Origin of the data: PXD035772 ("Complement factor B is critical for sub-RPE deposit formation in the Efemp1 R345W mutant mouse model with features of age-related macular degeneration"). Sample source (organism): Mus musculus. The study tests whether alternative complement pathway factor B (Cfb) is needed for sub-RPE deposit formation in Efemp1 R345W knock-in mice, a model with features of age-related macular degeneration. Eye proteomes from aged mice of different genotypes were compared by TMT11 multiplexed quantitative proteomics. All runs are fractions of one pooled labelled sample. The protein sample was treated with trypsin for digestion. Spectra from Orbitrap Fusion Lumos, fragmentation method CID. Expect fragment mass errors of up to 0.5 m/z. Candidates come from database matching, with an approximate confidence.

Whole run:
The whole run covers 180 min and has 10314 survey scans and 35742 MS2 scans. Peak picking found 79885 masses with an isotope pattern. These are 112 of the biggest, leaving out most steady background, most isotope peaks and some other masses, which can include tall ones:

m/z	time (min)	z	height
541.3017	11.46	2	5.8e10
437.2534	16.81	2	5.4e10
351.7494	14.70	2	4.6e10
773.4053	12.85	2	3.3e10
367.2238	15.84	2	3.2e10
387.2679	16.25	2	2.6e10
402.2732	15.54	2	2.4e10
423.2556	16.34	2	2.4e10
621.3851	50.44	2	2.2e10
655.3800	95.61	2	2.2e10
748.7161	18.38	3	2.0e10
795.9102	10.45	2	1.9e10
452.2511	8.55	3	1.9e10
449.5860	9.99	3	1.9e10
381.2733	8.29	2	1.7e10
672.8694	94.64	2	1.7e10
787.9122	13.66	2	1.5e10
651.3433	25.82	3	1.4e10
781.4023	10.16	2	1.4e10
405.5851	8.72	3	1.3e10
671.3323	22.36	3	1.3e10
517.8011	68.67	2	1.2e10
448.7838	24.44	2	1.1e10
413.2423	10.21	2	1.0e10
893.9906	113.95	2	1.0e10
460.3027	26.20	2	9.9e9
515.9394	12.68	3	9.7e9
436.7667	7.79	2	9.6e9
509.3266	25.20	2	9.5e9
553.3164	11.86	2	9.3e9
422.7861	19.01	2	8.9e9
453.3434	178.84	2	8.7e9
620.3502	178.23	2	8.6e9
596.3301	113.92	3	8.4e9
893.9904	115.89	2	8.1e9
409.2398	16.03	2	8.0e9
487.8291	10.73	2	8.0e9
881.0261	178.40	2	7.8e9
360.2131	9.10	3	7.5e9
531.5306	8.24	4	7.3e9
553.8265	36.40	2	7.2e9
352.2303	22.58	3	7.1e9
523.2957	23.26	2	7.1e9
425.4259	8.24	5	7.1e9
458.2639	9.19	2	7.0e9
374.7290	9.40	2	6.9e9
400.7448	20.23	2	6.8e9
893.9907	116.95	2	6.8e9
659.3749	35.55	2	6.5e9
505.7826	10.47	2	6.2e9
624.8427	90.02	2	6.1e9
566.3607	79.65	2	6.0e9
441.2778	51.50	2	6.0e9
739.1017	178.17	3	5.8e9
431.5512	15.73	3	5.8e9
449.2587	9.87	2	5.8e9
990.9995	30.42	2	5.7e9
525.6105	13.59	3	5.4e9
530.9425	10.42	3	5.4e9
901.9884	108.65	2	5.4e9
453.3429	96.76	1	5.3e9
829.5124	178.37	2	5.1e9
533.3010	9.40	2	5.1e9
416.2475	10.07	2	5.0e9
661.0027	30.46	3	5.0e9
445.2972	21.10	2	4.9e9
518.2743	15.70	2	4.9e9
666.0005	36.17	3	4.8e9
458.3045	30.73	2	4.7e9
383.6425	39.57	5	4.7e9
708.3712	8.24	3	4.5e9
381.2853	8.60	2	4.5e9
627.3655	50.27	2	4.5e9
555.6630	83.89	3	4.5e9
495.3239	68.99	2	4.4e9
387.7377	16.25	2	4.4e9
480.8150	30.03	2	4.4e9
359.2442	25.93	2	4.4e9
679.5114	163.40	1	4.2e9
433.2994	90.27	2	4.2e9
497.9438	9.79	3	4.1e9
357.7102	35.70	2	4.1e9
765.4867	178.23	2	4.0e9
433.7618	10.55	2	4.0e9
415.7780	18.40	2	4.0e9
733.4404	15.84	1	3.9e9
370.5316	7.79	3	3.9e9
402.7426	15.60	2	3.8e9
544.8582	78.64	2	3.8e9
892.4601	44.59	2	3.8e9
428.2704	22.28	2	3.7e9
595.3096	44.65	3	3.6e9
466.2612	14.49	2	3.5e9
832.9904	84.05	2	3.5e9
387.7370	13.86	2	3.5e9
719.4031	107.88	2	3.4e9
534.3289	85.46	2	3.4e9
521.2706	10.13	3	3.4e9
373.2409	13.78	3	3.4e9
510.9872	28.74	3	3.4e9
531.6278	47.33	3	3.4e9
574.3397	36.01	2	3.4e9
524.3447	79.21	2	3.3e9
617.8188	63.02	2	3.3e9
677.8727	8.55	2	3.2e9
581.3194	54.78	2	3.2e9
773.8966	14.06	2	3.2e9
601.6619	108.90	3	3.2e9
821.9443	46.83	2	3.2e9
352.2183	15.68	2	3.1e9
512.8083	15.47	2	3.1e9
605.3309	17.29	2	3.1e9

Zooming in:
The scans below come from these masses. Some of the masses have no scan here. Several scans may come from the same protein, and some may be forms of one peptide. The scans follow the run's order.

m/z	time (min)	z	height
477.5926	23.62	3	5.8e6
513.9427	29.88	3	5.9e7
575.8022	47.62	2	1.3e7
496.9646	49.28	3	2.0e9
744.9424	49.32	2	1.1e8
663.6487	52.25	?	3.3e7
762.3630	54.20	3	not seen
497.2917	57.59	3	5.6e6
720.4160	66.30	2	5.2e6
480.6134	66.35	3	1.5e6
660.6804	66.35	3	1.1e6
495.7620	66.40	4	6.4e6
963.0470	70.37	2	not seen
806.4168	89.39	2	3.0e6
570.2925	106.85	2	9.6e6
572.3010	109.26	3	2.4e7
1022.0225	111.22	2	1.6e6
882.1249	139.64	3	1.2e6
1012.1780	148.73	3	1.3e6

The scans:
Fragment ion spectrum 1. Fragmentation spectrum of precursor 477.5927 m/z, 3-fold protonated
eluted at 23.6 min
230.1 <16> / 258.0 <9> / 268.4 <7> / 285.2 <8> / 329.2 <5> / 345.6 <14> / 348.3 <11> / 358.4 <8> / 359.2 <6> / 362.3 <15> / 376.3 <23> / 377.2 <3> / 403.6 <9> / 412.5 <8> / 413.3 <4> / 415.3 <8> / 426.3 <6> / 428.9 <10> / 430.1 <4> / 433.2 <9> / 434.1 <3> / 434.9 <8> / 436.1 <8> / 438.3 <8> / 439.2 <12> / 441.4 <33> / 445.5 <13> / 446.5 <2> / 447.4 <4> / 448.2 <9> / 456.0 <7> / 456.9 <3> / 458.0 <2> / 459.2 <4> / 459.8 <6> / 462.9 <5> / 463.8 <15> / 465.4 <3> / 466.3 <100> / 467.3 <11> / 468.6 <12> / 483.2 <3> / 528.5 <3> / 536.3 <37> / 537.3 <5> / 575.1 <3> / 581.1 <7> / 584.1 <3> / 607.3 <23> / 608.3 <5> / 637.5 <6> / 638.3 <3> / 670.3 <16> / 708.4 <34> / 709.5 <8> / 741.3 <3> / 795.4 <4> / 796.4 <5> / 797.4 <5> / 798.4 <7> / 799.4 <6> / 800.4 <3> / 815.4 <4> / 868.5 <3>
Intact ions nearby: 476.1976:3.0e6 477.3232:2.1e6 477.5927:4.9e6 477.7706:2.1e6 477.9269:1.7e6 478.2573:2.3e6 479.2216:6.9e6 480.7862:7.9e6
Peak assignments: y1 376.3, y2 536.3, y3 607.3, y4 708.4, y5 868.5, y5 2+ 434.9, b1 329.2, b2 466.3, b4 2+ 362.3, b5 2+ 412.5, b5-H2O 2+ 403.6, b6-H2O 2+ 439.2, a2 438.3, b6 2+ or b2-H2O 448.2, y1 isotope 377.2, b2 isotope 467.3, y2 isotope 537.3, y3 isotope 608.3, y4 isotope 709.5
Proposed peptide: [TMT6plex]-VHPC[Carbamidomethyl]TAC[Carbamidomethyl]K[TMT6plex]
Probability: 99%
Other contenders: -
Source protein: Nuclear antigen Sp100 (Sp100, F6WL90)

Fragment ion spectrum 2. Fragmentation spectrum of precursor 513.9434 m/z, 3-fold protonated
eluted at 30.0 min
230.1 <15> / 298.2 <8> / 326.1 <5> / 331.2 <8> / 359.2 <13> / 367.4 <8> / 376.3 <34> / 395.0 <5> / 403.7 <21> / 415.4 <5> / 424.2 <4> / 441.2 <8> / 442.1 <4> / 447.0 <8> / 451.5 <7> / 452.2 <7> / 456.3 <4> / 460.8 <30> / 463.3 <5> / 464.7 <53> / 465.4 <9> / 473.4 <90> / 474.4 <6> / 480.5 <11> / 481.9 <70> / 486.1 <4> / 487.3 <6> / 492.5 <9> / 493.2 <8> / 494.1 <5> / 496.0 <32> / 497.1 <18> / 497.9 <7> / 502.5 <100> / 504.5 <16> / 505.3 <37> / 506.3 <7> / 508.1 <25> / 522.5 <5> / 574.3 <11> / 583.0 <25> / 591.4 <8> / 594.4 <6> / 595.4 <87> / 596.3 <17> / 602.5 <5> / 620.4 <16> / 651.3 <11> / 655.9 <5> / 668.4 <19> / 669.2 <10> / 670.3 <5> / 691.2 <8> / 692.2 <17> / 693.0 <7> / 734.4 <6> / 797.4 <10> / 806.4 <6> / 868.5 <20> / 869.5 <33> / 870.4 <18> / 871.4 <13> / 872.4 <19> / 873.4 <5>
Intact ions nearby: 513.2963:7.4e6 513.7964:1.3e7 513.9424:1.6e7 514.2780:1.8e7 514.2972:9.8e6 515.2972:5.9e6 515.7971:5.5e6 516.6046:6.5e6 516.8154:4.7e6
Peak assignments: y1 376.3, y2 505.3, y3 620.4, y4 734.4, y6 2+ 473.4, b3 595.4, b3 2+ 298.2, b5 806.4, b5 2+ 403.7, b6 2+ 460.8, b8 2+ 583.0, p-H2O 3+ 508.1, y2 isotope 506.3, b3 isotope 596.3
Proposed peptide: [TMT6plex]-HLDPNNDEK[TMT6plex]
Probability: 99%
Other contenders: -
Source protein: Utrophin (Utrn, E9Q6R7)

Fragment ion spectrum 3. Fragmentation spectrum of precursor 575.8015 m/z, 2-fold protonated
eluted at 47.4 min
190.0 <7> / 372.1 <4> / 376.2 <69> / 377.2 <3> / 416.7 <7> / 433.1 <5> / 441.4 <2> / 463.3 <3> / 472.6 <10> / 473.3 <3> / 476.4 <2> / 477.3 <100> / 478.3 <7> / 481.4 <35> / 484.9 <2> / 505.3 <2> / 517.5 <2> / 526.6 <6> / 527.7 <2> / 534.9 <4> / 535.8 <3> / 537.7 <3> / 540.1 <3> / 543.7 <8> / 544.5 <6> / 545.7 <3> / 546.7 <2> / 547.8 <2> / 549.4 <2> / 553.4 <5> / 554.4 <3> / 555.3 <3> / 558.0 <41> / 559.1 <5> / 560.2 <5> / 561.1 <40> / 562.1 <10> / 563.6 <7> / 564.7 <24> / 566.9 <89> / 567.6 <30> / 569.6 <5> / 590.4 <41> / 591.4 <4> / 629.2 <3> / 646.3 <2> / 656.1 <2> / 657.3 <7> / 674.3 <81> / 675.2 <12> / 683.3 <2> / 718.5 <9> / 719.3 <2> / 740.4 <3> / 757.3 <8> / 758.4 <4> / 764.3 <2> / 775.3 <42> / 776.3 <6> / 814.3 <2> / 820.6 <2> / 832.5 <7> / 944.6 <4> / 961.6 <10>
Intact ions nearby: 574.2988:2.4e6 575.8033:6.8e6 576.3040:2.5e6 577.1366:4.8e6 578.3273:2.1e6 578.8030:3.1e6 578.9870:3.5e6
Peak assignments: y1 376.2, y2 477.3, y3 590.4, y4 718.5, y5 832.5, y5 2+ 416.7, y6 961.6, y6 2+ 481.4, b1 190.0, b3 433.1, b4 561.1, b5 674.3, b6 775.3, y6-NH3 944.6, b5-NH3 657.3, b6-H2O 757.3, a5 646.3, p-H2O 2+ 566.9, p-NH3 2+ 567.6, y1 isotope 377.2, y2 isotope 478.3, b4 isotope 562.1, y3 isotope 591.4, b5 isotope 675.2, y4 isotope 719.3, b6 isotope 776.3
Proposed peptide: [Acetyl]-M[Oxidation]ENQLTK[TMT6plex]
Probability: 99%
Other contenders: -
Source protein: Peroxisomal carnitine O-octanoyltransferase (Crot, Q9DC50)

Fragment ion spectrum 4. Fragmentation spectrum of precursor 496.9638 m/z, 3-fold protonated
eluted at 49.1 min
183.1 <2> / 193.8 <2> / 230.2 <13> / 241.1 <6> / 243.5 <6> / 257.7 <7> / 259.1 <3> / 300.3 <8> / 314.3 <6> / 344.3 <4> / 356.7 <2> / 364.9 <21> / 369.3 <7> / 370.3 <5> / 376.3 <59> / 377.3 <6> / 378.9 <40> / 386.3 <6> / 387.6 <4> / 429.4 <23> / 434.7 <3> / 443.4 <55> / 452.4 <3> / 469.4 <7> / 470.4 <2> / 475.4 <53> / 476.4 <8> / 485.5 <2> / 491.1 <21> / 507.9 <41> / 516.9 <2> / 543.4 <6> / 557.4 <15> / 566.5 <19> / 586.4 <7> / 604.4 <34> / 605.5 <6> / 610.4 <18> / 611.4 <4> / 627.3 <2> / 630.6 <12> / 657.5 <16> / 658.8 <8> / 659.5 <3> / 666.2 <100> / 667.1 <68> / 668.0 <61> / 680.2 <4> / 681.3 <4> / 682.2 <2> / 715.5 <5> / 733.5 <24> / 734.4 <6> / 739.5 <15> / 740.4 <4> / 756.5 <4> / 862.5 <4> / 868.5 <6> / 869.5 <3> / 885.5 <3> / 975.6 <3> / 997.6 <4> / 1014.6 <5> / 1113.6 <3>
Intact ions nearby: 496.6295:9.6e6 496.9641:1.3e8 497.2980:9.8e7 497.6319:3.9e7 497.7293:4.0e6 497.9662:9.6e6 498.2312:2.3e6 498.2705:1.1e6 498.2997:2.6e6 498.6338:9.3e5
Peak assignments: y1 376.3, y2 475.4, y3 604.4, y4 733.5, y5 862.5, y6 975.6, b1 386.3, b1 2+ 193.8, b2 2+ 257.7, b3 627.3, b3 2+ 314.3, b4 756.5, b4 2+ 378.9, b5 885.5, b5 2+ 443.4, b6 1014.6, b6 2+ 507.9, b7 1113.6, b7 2+ 557.4, y3-H2O 586.4, b3-NH3 610.4, b4-NH3 739.5, p-H2O 3+ 491.1, y1 isotope 377.3, y2 isotope 476.4, y3 isotope 605.5, b3-NH3 isotope 611.4, y4 isotope 734.4, b4-NH3 isotope 740.4
Proposed peptide: [TMT6plex]-RQLEEEVK[TMT6plex]
Probability: 99%
Other contenders: -
Source protein: Myosin-2 (Myh2, G3UW82) (or a close relative)

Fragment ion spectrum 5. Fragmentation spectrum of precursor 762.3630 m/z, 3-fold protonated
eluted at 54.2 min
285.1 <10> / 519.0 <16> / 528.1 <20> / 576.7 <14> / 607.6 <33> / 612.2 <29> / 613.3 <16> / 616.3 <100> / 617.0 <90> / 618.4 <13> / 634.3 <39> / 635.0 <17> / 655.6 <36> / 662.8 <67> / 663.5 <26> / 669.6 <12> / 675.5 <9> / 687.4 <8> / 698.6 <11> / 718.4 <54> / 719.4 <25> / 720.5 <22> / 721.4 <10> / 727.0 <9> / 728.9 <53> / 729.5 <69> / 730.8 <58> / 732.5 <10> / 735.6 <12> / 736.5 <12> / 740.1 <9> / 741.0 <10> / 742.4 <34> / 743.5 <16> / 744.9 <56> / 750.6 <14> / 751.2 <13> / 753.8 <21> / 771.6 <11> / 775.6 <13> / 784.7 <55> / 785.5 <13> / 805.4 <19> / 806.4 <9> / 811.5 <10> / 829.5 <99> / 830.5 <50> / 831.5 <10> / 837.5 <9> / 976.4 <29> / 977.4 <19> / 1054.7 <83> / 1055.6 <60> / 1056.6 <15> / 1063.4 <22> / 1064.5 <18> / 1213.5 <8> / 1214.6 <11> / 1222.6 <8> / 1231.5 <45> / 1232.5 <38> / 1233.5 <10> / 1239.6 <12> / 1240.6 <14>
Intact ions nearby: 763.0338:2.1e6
Peak assignments: y6 718.4, y7 805.4, y9 976.4, y10 1063.4, y12 1231.5, y12 2+ 616.3, y14 2+ 728.9, b6 742.4, b7 829.5, b9 1054.7, b10 2+ 576.7, b11 1222.6, b12 2+ 655.6, b14 2+ 741.0, b15 2+ 784.7, y12-H2O 1213.5, y12-NH3 1214.6, b7-H2O 811.5, b15-H2O 2+ 775.6, y6 isotope 719.4, b6 isotope 743.5, y7 isotope 806.4, b7 isotope 830.5, y9 isotope 977.4, b9 isotope 1055.6, y10 isotope 1064.5, y12 isotope 1232.5
Proposed peptide: [TMT6plex]-LAAGAESPQPASGNSPSEDDR
Probability: 90%
Other contenders: -
Source protein: Protein kinase C epsilon type (Prkce, P16054)

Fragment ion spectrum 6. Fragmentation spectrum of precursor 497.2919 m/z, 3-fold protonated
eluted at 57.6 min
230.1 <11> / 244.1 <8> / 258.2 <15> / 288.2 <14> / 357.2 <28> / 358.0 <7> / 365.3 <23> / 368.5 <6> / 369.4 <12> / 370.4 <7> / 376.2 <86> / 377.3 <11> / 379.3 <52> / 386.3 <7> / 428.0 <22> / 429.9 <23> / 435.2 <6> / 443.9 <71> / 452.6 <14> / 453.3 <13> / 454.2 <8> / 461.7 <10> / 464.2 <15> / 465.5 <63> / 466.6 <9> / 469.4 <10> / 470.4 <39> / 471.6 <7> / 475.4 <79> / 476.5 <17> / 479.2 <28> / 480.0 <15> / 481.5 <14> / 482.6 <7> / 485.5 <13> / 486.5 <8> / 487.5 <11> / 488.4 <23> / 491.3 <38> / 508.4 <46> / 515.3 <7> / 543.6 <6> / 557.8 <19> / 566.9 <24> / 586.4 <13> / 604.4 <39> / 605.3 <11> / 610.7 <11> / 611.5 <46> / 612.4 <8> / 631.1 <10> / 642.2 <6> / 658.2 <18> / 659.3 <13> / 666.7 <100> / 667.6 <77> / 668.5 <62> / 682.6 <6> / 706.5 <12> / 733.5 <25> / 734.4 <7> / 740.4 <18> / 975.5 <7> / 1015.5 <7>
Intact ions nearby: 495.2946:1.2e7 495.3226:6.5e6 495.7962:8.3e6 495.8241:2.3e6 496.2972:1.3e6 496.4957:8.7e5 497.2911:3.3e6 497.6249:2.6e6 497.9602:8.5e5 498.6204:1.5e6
Compared with scan 4, the neutral mass is about 0.98 Da heavier. Shared peaks include scan 4's b5 2+, b6 2+, b7 2+, y1, y2, y3, y4 and y6.
Peak assignments: y1 376.2, y2 475.4, y3 604.4, y4 733.5, y6 975.5, y6 2+ 488.4, b1 386.3, b2 515.3, b2 2+ 258.2, b4 2+ 379.3, b5 2+ 443.9, b6 1015.5, b6 2+ 508.4, b7 2+ 557.8, y3-H2O 586.4, a2 487.5, p-H2O 3+ 491.3, y1 isotope 377.3, y2 isotope 476.5, y3 isotope 605.3, y4 isotope 734.4
Proposed peptide: [TMT6plex]-RQ[Deamidated]LEEEVK[TMT6plex]
Probability: 99%
Other contenders: -
Source protein: Myosin-2 (Myh2, G3UW82) (or a close relative)

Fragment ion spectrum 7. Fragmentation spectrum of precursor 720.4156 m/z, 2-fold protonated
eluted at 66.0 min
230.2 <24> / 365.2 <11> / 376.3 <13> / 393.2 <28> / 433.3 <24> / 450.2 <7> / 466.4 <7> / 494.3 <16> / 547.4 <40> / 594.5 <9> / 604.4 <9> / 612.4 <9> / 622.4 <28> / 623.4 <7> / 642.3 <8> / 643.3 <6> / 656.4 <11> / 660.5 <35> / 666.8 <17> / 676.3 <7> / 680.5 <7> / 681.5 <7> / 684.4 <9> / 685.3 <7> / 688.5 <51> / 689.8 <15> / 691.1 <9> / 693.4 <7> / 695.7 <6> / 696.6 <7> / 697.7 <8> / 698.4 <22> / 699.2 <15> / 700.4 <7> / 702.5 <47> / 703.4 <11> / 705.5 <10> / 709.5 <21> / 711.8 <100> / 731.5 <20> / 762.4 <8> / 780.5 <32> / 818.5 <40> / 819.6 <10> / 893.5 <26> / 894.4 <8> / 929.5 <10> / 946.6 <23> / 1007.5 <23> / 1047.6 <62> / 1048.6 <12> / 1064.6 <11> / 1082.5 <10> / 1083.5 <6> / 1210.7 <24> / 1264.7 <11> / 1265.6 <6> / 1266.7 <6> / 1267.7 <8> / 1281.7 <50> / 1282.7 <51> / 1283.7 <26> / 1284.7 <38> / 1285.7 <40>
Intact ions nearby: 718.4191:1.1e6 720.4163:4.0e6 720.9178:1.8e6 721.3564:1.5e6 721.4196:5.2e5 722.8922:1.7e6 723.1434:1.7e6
Peak assignments: y1 376.3, y2 433.3, y3 547.4, y4 660.5, y5 731.5, y6 818.5, y7 946.6, y8 1047.6, b1 393.2, b2 494.3, b3 622.4, b4 709.5, b5 780.5, b6 893.5, b7 1007.5, b8 1064.6, y7-NH3 929.5, b3-H2O 604.4, b5-H2O 762.4, a1 365.2, a2 466.4, a3 594.5, p-H2O 2+ 711.8, b3 isotope 623.4, y6 isotope 819.6, b6 isotope 894.4, y8 isotope 1048.6
Proposed peptide: [TMT6plex]-YTQSALNGK[TMT6plex]
Probability: 99%
Other contenders: -
Source protein: Metalloreductase STEAP4 (Steap4, Q923B6)

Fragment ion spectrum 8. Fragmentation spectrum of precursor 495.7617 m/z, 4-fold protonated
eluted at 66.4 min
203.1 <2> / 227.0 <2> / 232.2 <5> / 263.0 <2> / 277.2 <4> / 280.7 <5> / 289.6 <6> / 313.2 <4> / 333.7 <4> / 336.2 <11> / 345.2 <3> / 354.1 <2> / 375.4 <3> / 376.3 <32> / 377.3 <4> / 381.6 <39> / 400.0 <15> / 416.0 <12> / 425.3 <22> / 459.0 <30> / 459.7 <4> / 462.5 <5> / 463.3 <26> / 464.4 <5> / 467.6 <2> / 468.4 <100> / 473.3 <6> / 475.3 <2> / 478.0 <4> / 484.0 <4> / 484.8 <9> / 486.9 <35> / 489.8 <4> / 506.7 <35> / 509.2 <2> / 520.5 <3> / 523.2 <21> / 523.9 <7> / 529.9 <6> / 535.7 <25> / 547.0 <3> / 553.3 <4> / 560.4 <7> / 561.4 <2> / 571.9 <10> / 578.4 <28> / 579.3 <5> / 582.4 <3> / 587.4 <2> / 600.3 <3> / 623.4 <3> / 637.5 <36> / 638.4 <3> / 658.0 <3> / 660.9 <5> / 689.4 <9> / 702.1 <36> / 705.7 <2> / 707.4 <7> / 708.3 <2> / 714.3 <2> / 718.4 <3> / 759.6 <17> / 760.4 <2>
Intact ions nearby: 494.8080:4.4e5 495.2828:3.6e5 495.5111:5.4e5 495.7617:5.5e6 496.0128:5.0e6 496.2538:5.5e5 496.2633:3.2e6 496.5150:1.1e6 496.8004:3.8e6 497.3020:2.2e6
Peak assignments: y1 376.3, y2 463.3, y3 578.4, y4 707.4, y6 2+ 468.4, y9 2+ 658.0, b2 416.0, b3 553.3, b6 2+ 459.0, b7 2+ 523.2, b8 2+ 571.9, b8 3+ 381.6, b9 2+ 637.5, b9 3+ 425.3, b10 2+ 702.1, b11 2+ 759.6, b11 3+ 506.7, b12 3+ 535.7, y3-H2O 560.4, y4-H2O 689.4, y1 isotope 377.3, y2 isotope 464.4, y3-H2O isotope 561.4, y3 isotope 579.3, y4 isotope 708.3
Proposed peptide: [TMT6plex]-GEHLLHEPMEDSK[TMT6plex]
Probability: 99%
Other contenders: -
Source protein: Utrophin (Utrn, E9Q6R7)

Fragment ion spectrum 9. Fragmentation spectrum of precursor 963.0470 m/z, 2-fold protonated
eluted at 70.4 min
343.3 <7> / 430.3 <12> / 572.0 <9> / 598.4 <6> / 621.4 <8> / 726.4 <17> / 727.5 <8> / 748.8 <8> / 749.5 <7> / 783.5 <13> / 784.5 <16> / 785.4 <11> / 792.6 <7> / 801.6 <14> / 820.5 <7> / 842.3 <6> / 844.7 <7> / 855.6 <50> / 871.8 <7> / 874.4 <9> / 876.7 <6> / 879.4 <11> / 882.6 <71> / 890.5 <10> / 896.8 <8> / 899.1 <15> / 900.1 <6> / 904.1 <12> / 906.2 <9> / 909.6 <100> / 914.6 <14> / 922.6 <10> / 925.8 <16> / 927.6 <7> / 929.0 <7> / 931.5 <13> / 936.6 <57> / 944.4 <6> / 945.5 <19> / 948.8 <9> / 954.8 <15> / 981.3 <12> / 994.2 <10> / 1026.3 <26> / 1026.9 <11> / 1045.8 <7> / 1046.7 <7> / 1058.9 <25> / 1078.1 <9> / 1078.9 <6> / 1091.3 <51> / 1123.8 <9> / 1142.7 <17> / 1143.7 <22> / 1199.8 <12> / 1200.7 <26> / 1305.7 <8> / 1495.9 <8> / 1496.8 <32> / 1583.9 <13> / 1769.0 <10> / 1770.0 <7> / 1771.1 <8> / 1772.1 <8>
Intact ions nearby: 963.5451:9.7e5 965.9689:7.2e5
Peak assignments: y4 621.4, y5 749.5, y6 820.5, y7 948.8, y8 1045.8, y9 1142.7, y9 2+ 572.0, y10 1199.8, y13 1495.9, y13 2+ 748.8, b1 343.3, b2 430.3, b4 598.4, b5 726.4, b6 783.5, y7-NH3 931.5, b5 isotope 727.5
Proposed peptide: [TMT6plex]-LSPAQGPPQAQSSAK[TMT6plex]
Probability: 90%
Other contenders: -
Source protein: WD repeat-containing protein 91 (Wdr91, Q7TMQ7)

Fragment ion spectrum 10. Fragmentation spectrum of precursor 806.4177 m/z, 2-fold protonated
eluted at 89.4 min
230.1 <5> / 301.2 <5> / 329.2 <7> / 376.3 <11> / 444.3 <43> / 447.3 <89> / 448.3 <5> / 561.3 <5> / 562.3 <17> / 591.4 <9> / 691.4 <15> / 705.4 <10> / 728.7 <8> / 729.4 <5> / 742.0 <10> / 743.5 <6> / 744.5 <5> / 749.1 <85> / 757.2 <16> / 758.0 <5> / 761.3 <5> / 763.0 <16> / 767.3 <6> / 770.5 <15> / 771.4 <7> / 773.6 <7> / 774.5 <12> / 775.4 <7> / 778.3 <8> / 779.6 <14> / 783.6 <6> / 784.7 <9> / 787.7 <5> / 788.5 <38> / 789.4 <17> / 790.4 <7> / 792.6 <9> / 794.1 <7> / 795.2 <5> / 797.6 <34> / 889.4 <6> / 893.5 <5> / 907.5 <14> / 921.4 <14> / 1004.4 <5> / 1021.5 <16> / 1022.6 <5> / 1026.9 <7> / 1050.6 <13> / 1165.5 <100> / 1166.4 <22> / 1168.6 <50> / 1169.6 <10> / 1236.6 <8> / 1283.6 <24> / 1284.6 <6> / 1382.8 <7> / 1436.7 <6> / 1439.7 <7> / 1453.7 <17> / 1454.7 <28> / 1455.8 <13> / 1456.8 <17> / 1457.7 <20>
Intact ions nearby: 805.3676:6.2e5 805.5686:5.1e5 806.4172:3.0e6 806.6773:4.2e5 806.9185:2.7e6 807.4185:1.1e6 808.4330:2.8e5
Peak assignments: y1 376.3, y2 447.3, y3 562.3, y4 691.4, y6 907.5, y7 1021.5, y8 1168.6, y9 1283.6, b1 329.2, b2 444.3, b3 591.4, b4 705.4, b5 792.6, b6 921.4, b7 1050.6, b8 1165.5, b9 1236.6, y6-H2O 889.4, y7-NH3 1004.4, b5-H2O 774.5, a1 301.2, a6 893.5, p-H2O 2+ 797.6, y2 isotope 448.3, b8 isotope 1166.4, y8 isotope 1169.6, y9 isotope 1284.6
Proposed peptide: [TMT6plex]-VDFNSEEDAK[TMT6plex]
Probability: 99%
Other contenders: -
Source protein: Nucleolin (Ncl, P09405)

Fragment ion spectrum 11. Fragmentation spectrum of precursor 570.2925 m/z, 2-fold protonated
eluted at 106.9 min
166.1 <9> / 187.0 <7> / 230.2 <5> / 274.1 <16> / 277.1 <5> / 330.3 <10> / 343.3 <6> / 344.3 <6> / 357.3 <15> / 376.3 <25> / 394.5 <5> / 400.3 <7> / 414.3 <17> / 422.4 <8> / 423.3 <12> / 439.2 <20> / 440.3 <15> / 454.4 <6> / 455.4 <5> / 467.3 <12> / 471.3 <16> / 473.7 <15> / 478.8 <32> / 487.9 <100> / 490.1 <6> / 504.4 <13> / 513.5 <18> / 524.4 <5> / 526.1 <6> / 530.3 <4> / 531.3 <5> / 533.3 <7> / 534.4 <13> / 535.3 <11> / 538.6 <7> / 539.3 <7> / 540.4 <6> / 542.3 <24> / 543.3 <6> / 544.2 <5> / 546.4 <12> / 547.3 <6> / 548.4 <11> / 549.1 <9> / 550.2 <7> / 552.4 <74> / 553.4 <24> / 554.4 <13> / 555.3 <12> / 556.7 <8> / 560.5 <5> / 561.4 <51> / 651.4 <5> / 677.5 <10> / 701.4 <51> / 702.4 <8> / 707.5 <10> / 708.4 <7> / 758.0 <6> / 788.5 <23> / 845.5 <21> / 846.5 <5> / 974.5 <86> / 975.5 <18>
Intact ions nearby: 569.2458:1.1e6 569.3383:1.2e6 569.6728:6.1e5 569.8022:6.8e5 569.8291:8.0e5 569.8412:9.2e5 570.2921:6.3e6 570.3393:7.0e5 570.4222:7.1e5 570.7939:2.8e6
Peak assignments: y1 166.1, y4 439.2, b1 343.3, b2 471.3, b4 701.4, b5 788.5, b6 845.5, b7 974.5, y2-H2O 277.1, b2-NH3 454.4, p-H2O 2+ 561.4, b4 isotope 702.4, b6 isotope 846.5, b7 isotope 975.5
Proposed peptide: [TMT6plex]-LQTESGEF
Probability: 99%
Other contenders: -
Source protein: Myosin-2 (Myh2, G3UW82)

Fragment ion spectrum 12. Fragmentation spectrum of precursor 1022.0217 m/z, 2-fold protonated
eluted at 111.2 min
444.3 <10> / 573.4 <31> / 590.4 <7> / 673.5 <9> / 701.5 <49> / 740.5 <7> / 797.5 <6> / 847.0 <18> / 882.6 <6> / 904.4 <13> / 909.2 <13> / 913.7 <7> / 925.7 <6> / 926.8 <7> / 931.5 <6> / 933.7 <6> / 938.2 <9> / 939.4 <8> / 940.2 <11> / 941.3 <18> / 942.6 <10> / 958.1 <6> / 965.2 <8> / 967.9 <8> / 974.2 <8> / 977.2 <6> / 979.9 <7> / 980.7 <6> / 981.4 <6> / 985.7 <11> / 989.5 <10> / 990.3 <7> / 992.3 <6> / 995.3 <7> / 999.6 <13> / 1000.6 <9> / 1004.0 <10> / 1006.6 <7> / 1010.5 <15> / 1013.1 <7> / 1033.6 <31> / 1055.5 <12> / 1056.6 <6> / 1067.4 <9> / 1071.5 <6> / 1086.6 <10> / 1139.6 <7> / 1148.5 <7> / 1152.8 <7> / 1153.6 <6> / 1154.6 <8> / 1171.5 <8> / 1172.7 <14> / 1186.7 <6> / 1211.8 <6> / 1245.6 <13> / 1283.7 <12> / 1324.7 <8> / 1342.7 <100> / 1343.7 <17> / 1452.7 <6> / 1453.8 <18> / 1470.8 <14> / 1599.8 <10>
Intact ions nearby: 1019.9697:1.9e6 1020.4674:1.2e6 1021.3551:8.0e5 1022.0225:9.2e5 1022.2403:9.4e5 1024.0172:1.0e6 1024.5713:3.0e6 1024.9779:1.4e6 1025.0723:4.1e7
Peak assignments: y9 904.4, y10 1033.6, y11 1148.5, y12 1245.6, y13 1342.7, y14 1470.8, y15 1599.8, b2 444.3, b3 573.4, b4 701.5, b7 1010.5, b8 1139.6, y13-H2O 1324.7, y14-H2O 1452.7, y14-NH3 1453.8, a4 673.5, p-H2O 2+ 1013.1, y13 isotope 1343.7
Proposed peptide: [TMT6plex]-TLEQPPDEAGSAAVC[Carbamidomethyl]LR
Probability: 90%
Other contenders: -
Source protein: Fascin (Fscn1, Q61553)

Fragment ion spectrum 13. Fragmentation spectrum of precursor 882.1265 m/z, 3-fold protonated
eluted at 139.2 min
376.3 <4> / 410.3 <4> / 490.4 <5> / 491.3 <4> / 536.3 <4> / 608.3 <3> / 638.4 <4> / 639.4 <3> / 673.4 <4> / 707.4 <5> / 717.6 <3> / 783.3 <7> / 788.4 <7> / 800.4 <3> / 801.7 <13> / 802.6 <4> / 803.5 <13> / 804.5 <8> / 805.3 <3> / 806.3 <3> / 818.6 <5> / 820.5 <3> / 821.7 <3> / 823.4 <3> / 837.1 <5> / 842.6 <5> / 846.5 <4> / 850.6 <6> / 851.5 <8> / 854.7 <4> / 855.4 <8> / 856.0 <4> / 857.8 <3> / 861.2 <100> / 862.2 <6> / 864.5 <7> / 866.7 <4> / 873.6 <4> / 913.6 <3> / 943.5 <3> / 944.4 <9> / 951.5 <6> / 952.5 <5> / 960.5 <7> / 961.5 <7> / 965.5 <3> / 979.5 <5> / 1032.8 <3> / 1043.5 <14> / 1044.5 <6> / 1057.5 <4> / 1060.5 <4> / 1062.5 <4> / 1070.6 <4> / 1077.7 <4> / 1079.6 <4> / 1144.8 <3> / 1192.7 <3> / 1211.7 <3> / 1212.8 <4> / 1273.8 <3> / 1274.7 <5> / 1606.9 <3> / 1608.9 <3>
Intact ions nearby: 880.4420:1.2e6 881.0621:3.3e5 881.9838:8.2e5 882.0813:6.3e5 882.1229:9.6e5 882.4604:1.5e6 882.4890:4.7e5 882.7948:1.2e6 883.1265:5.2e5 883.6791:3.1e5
Peak assignments: y1 376.3, y2 536.3, y3 673.4, y4 788.4, y5 951.5, y6 1079.6, y7 1192.7, y11 2+ 801.7, y15 2+ 965.5, y17 2+ 1070.6, b7 944.4, b8 1043.5, b10 1211.7, b8 isotope 1044.5
Proposed peptide: [TMT6plex]-QM[Oxidation]PIGGDVPALQLQYDHC[Carbamidomethyl]K[TMT6plex]
Probability: 99%
Other contenders: -
Source protein: Utrophin (Utrn, E9Q6R7)

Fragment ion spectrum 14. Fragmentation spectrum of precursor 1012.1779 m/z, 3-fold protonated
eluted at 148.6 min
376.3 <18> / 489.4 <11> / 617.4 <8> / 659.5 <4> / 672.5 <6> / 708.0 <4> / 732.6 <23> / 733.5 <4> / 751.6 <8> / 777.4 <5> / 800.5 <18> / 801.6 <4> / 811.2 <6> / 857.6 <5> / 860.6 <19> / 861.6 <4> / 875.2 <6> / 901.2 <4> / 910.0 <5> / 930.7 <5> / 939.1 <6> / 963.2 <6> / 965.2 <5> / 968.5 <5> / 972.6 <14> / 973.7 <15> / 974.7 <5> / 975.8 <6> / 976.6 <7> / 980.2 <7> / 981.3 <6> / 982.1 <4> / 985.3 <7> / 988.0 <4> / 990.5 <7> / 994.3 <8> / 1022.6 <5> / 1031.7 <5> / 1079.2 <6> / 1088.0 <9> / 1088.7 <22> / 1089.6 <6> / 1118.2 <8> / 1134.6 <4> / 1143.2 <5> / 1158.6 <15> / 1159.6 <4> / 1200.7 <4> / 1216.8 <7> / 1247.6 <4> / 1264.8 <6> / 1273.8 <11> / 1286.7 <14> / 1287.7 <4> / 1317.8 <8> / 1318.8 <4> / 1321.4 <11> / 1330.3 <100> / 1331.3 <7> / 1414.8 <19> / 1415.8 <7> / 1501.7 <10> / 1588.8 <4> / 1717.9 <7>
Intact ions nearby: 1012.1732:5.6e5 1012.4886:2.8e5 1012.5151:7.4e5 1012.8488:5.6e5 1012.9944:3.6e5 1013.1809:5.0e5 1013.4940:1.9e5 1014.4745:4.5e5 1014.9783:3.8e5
Peak assignments: y1 376.3, y2 489.4, y3 617.4, y4 732.6, y5 860.6, y6 973.7, y7 1088.7, y8 1216.8, y9 1317.8, y9 2+ 659.5, y12 2+ 811.2, y13 2+ 875.2, y14 2+ 939.1, y18 2+ 1118.2, b4 672.5, b5 800.5, b6 857.6, b7 972.6, b9 1158.6, b10 1286.7, b11 1414.8, b11 2+ 708.0, b12 1501.7, b12 2+ 751.6, b13 1588.8, b14 1717.9, b15 2+ 910.0, b17 2+ 1031.7, b18 2+ 1088.0, b21 2+ 1273.8, b22 2+ 1330.3, b16-H2O 2+ 965.2, b17-H2O 2+ 1022.6, b18-H2O 2+ 1079.2, b19-H2O 2+ 1143.2, b20-H2O 2+ 1200.7, b21-H2O 2+ 1264.8, b22-H2O 2+ 1321.4, y4 isotope 733.5, b5 isotope 801.6, y5 isotope 861.6, y6 isotope 974.7, b9 isotope 1159.6, b10 isotope 1287.7, y9 isotope 1318.8, b11 isotope 1415.8
Proposed peptide: [TMT6plex]-LESLQGDGEQQSSETQDLQDQLK[TMT6plex]
Probability: 99%
Other contenders: -
Source protein: TRAF3-interacting JNK-activating modulator (Traf3ip3, Q8C0G2)

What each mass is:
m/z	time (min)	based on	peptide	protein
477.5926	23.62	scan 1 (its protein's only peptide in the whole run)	[TMT6plex]-VHPC[Carbamidomethyl]TAC[Carbamidomethyl]K[TMT6plex]	Sp100 (rests on one peptide)
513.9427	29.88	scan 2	[TMT6plex]-HLDPNNDEK[TMT6plex]	Utrn
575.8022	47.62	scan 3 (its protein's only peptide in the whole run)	[Acetyl]-M[Oxidation]ENQLTK[TMT6plex]	Crot (rests on one peptide)
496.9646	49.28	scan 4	[TMT6plex]-RQLEEEVK[TMT6plex]	Myh2 (or a close relative)
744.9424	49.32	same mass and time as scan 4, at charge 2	[TMT6plex]-RQLEEEVK[TMT6plex]	Myh2 (or a close relative)
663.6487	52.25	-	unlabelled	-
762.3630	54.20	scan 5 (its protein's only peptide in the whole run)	[TMT6plex]-LAAGAESPQPASGNSPSEDDR	Prkce (rests on one peptide)
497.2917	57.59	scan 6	[TMT6plex]-RQ[Deamidated]LEEEVK[TMT6plex]	Myh2 (or a close relative)
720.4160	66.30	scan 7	[TMT6plex]-YTQSALNGK[TMT6plex]	Steap4
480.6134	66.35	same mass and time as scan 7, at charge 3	[TMT6plex]-YTQSALNGK[TMT6plex]	Steap4
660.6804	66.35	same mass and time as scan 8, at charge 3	[TMT6plex]-GEHLLHEPMEDSK[TMT6plex]	Utrn
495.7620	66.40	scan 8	[TMT6plex]-GEHLLHEPMEDSK[TMT6plex]	Utrn
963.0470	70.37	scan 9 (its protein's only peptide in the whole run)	[TMT6plex]-LSPAQGPPQAQSSAK[TMT6plex]	Wdr91 (rests on one peptide)
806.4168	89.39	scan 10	[TMT6plex]-VDFNSEEDAK[TMT6plex]	Ncl
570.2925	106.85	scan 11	[TMT6plex]-LQTESGEF	Myh2
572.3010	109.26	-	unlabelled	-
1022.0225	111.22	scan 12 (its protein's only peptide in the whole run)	[TMT6plex]-TLEQPPDEAGSAAVC[Carbamidomethyl]LR	Fscn1 (rests on one peptide)
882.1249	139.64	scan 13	[TMT6plex]-QM[Oxidation]PIGGDVPALQLQYDHC[Carbamidomethyl]K[TMT6plex]	Utrn
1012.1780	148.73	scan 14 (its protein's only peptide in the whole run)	[TMT6plex]-LESLQGDGEQQSSETQDLQDQLK[TMT6plex]	Traf3ip3 (rests on one peptide)

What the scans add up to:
- Scans 2, 8 and 13: 3 peptides of Utrophin (Utrn, E9Q6R7). These scans cover residues 1793-1801, 1816-1828 and 2583-2601 of its 3430 residues.
- Scans 4, 6 and 11: 2 peptides of Myosin-2 (Myh2, G3UW82). These scans cover residues 1287-1294 and 1324-1331 of its 1942 residues. 1 of the peptides could also come from a close relative.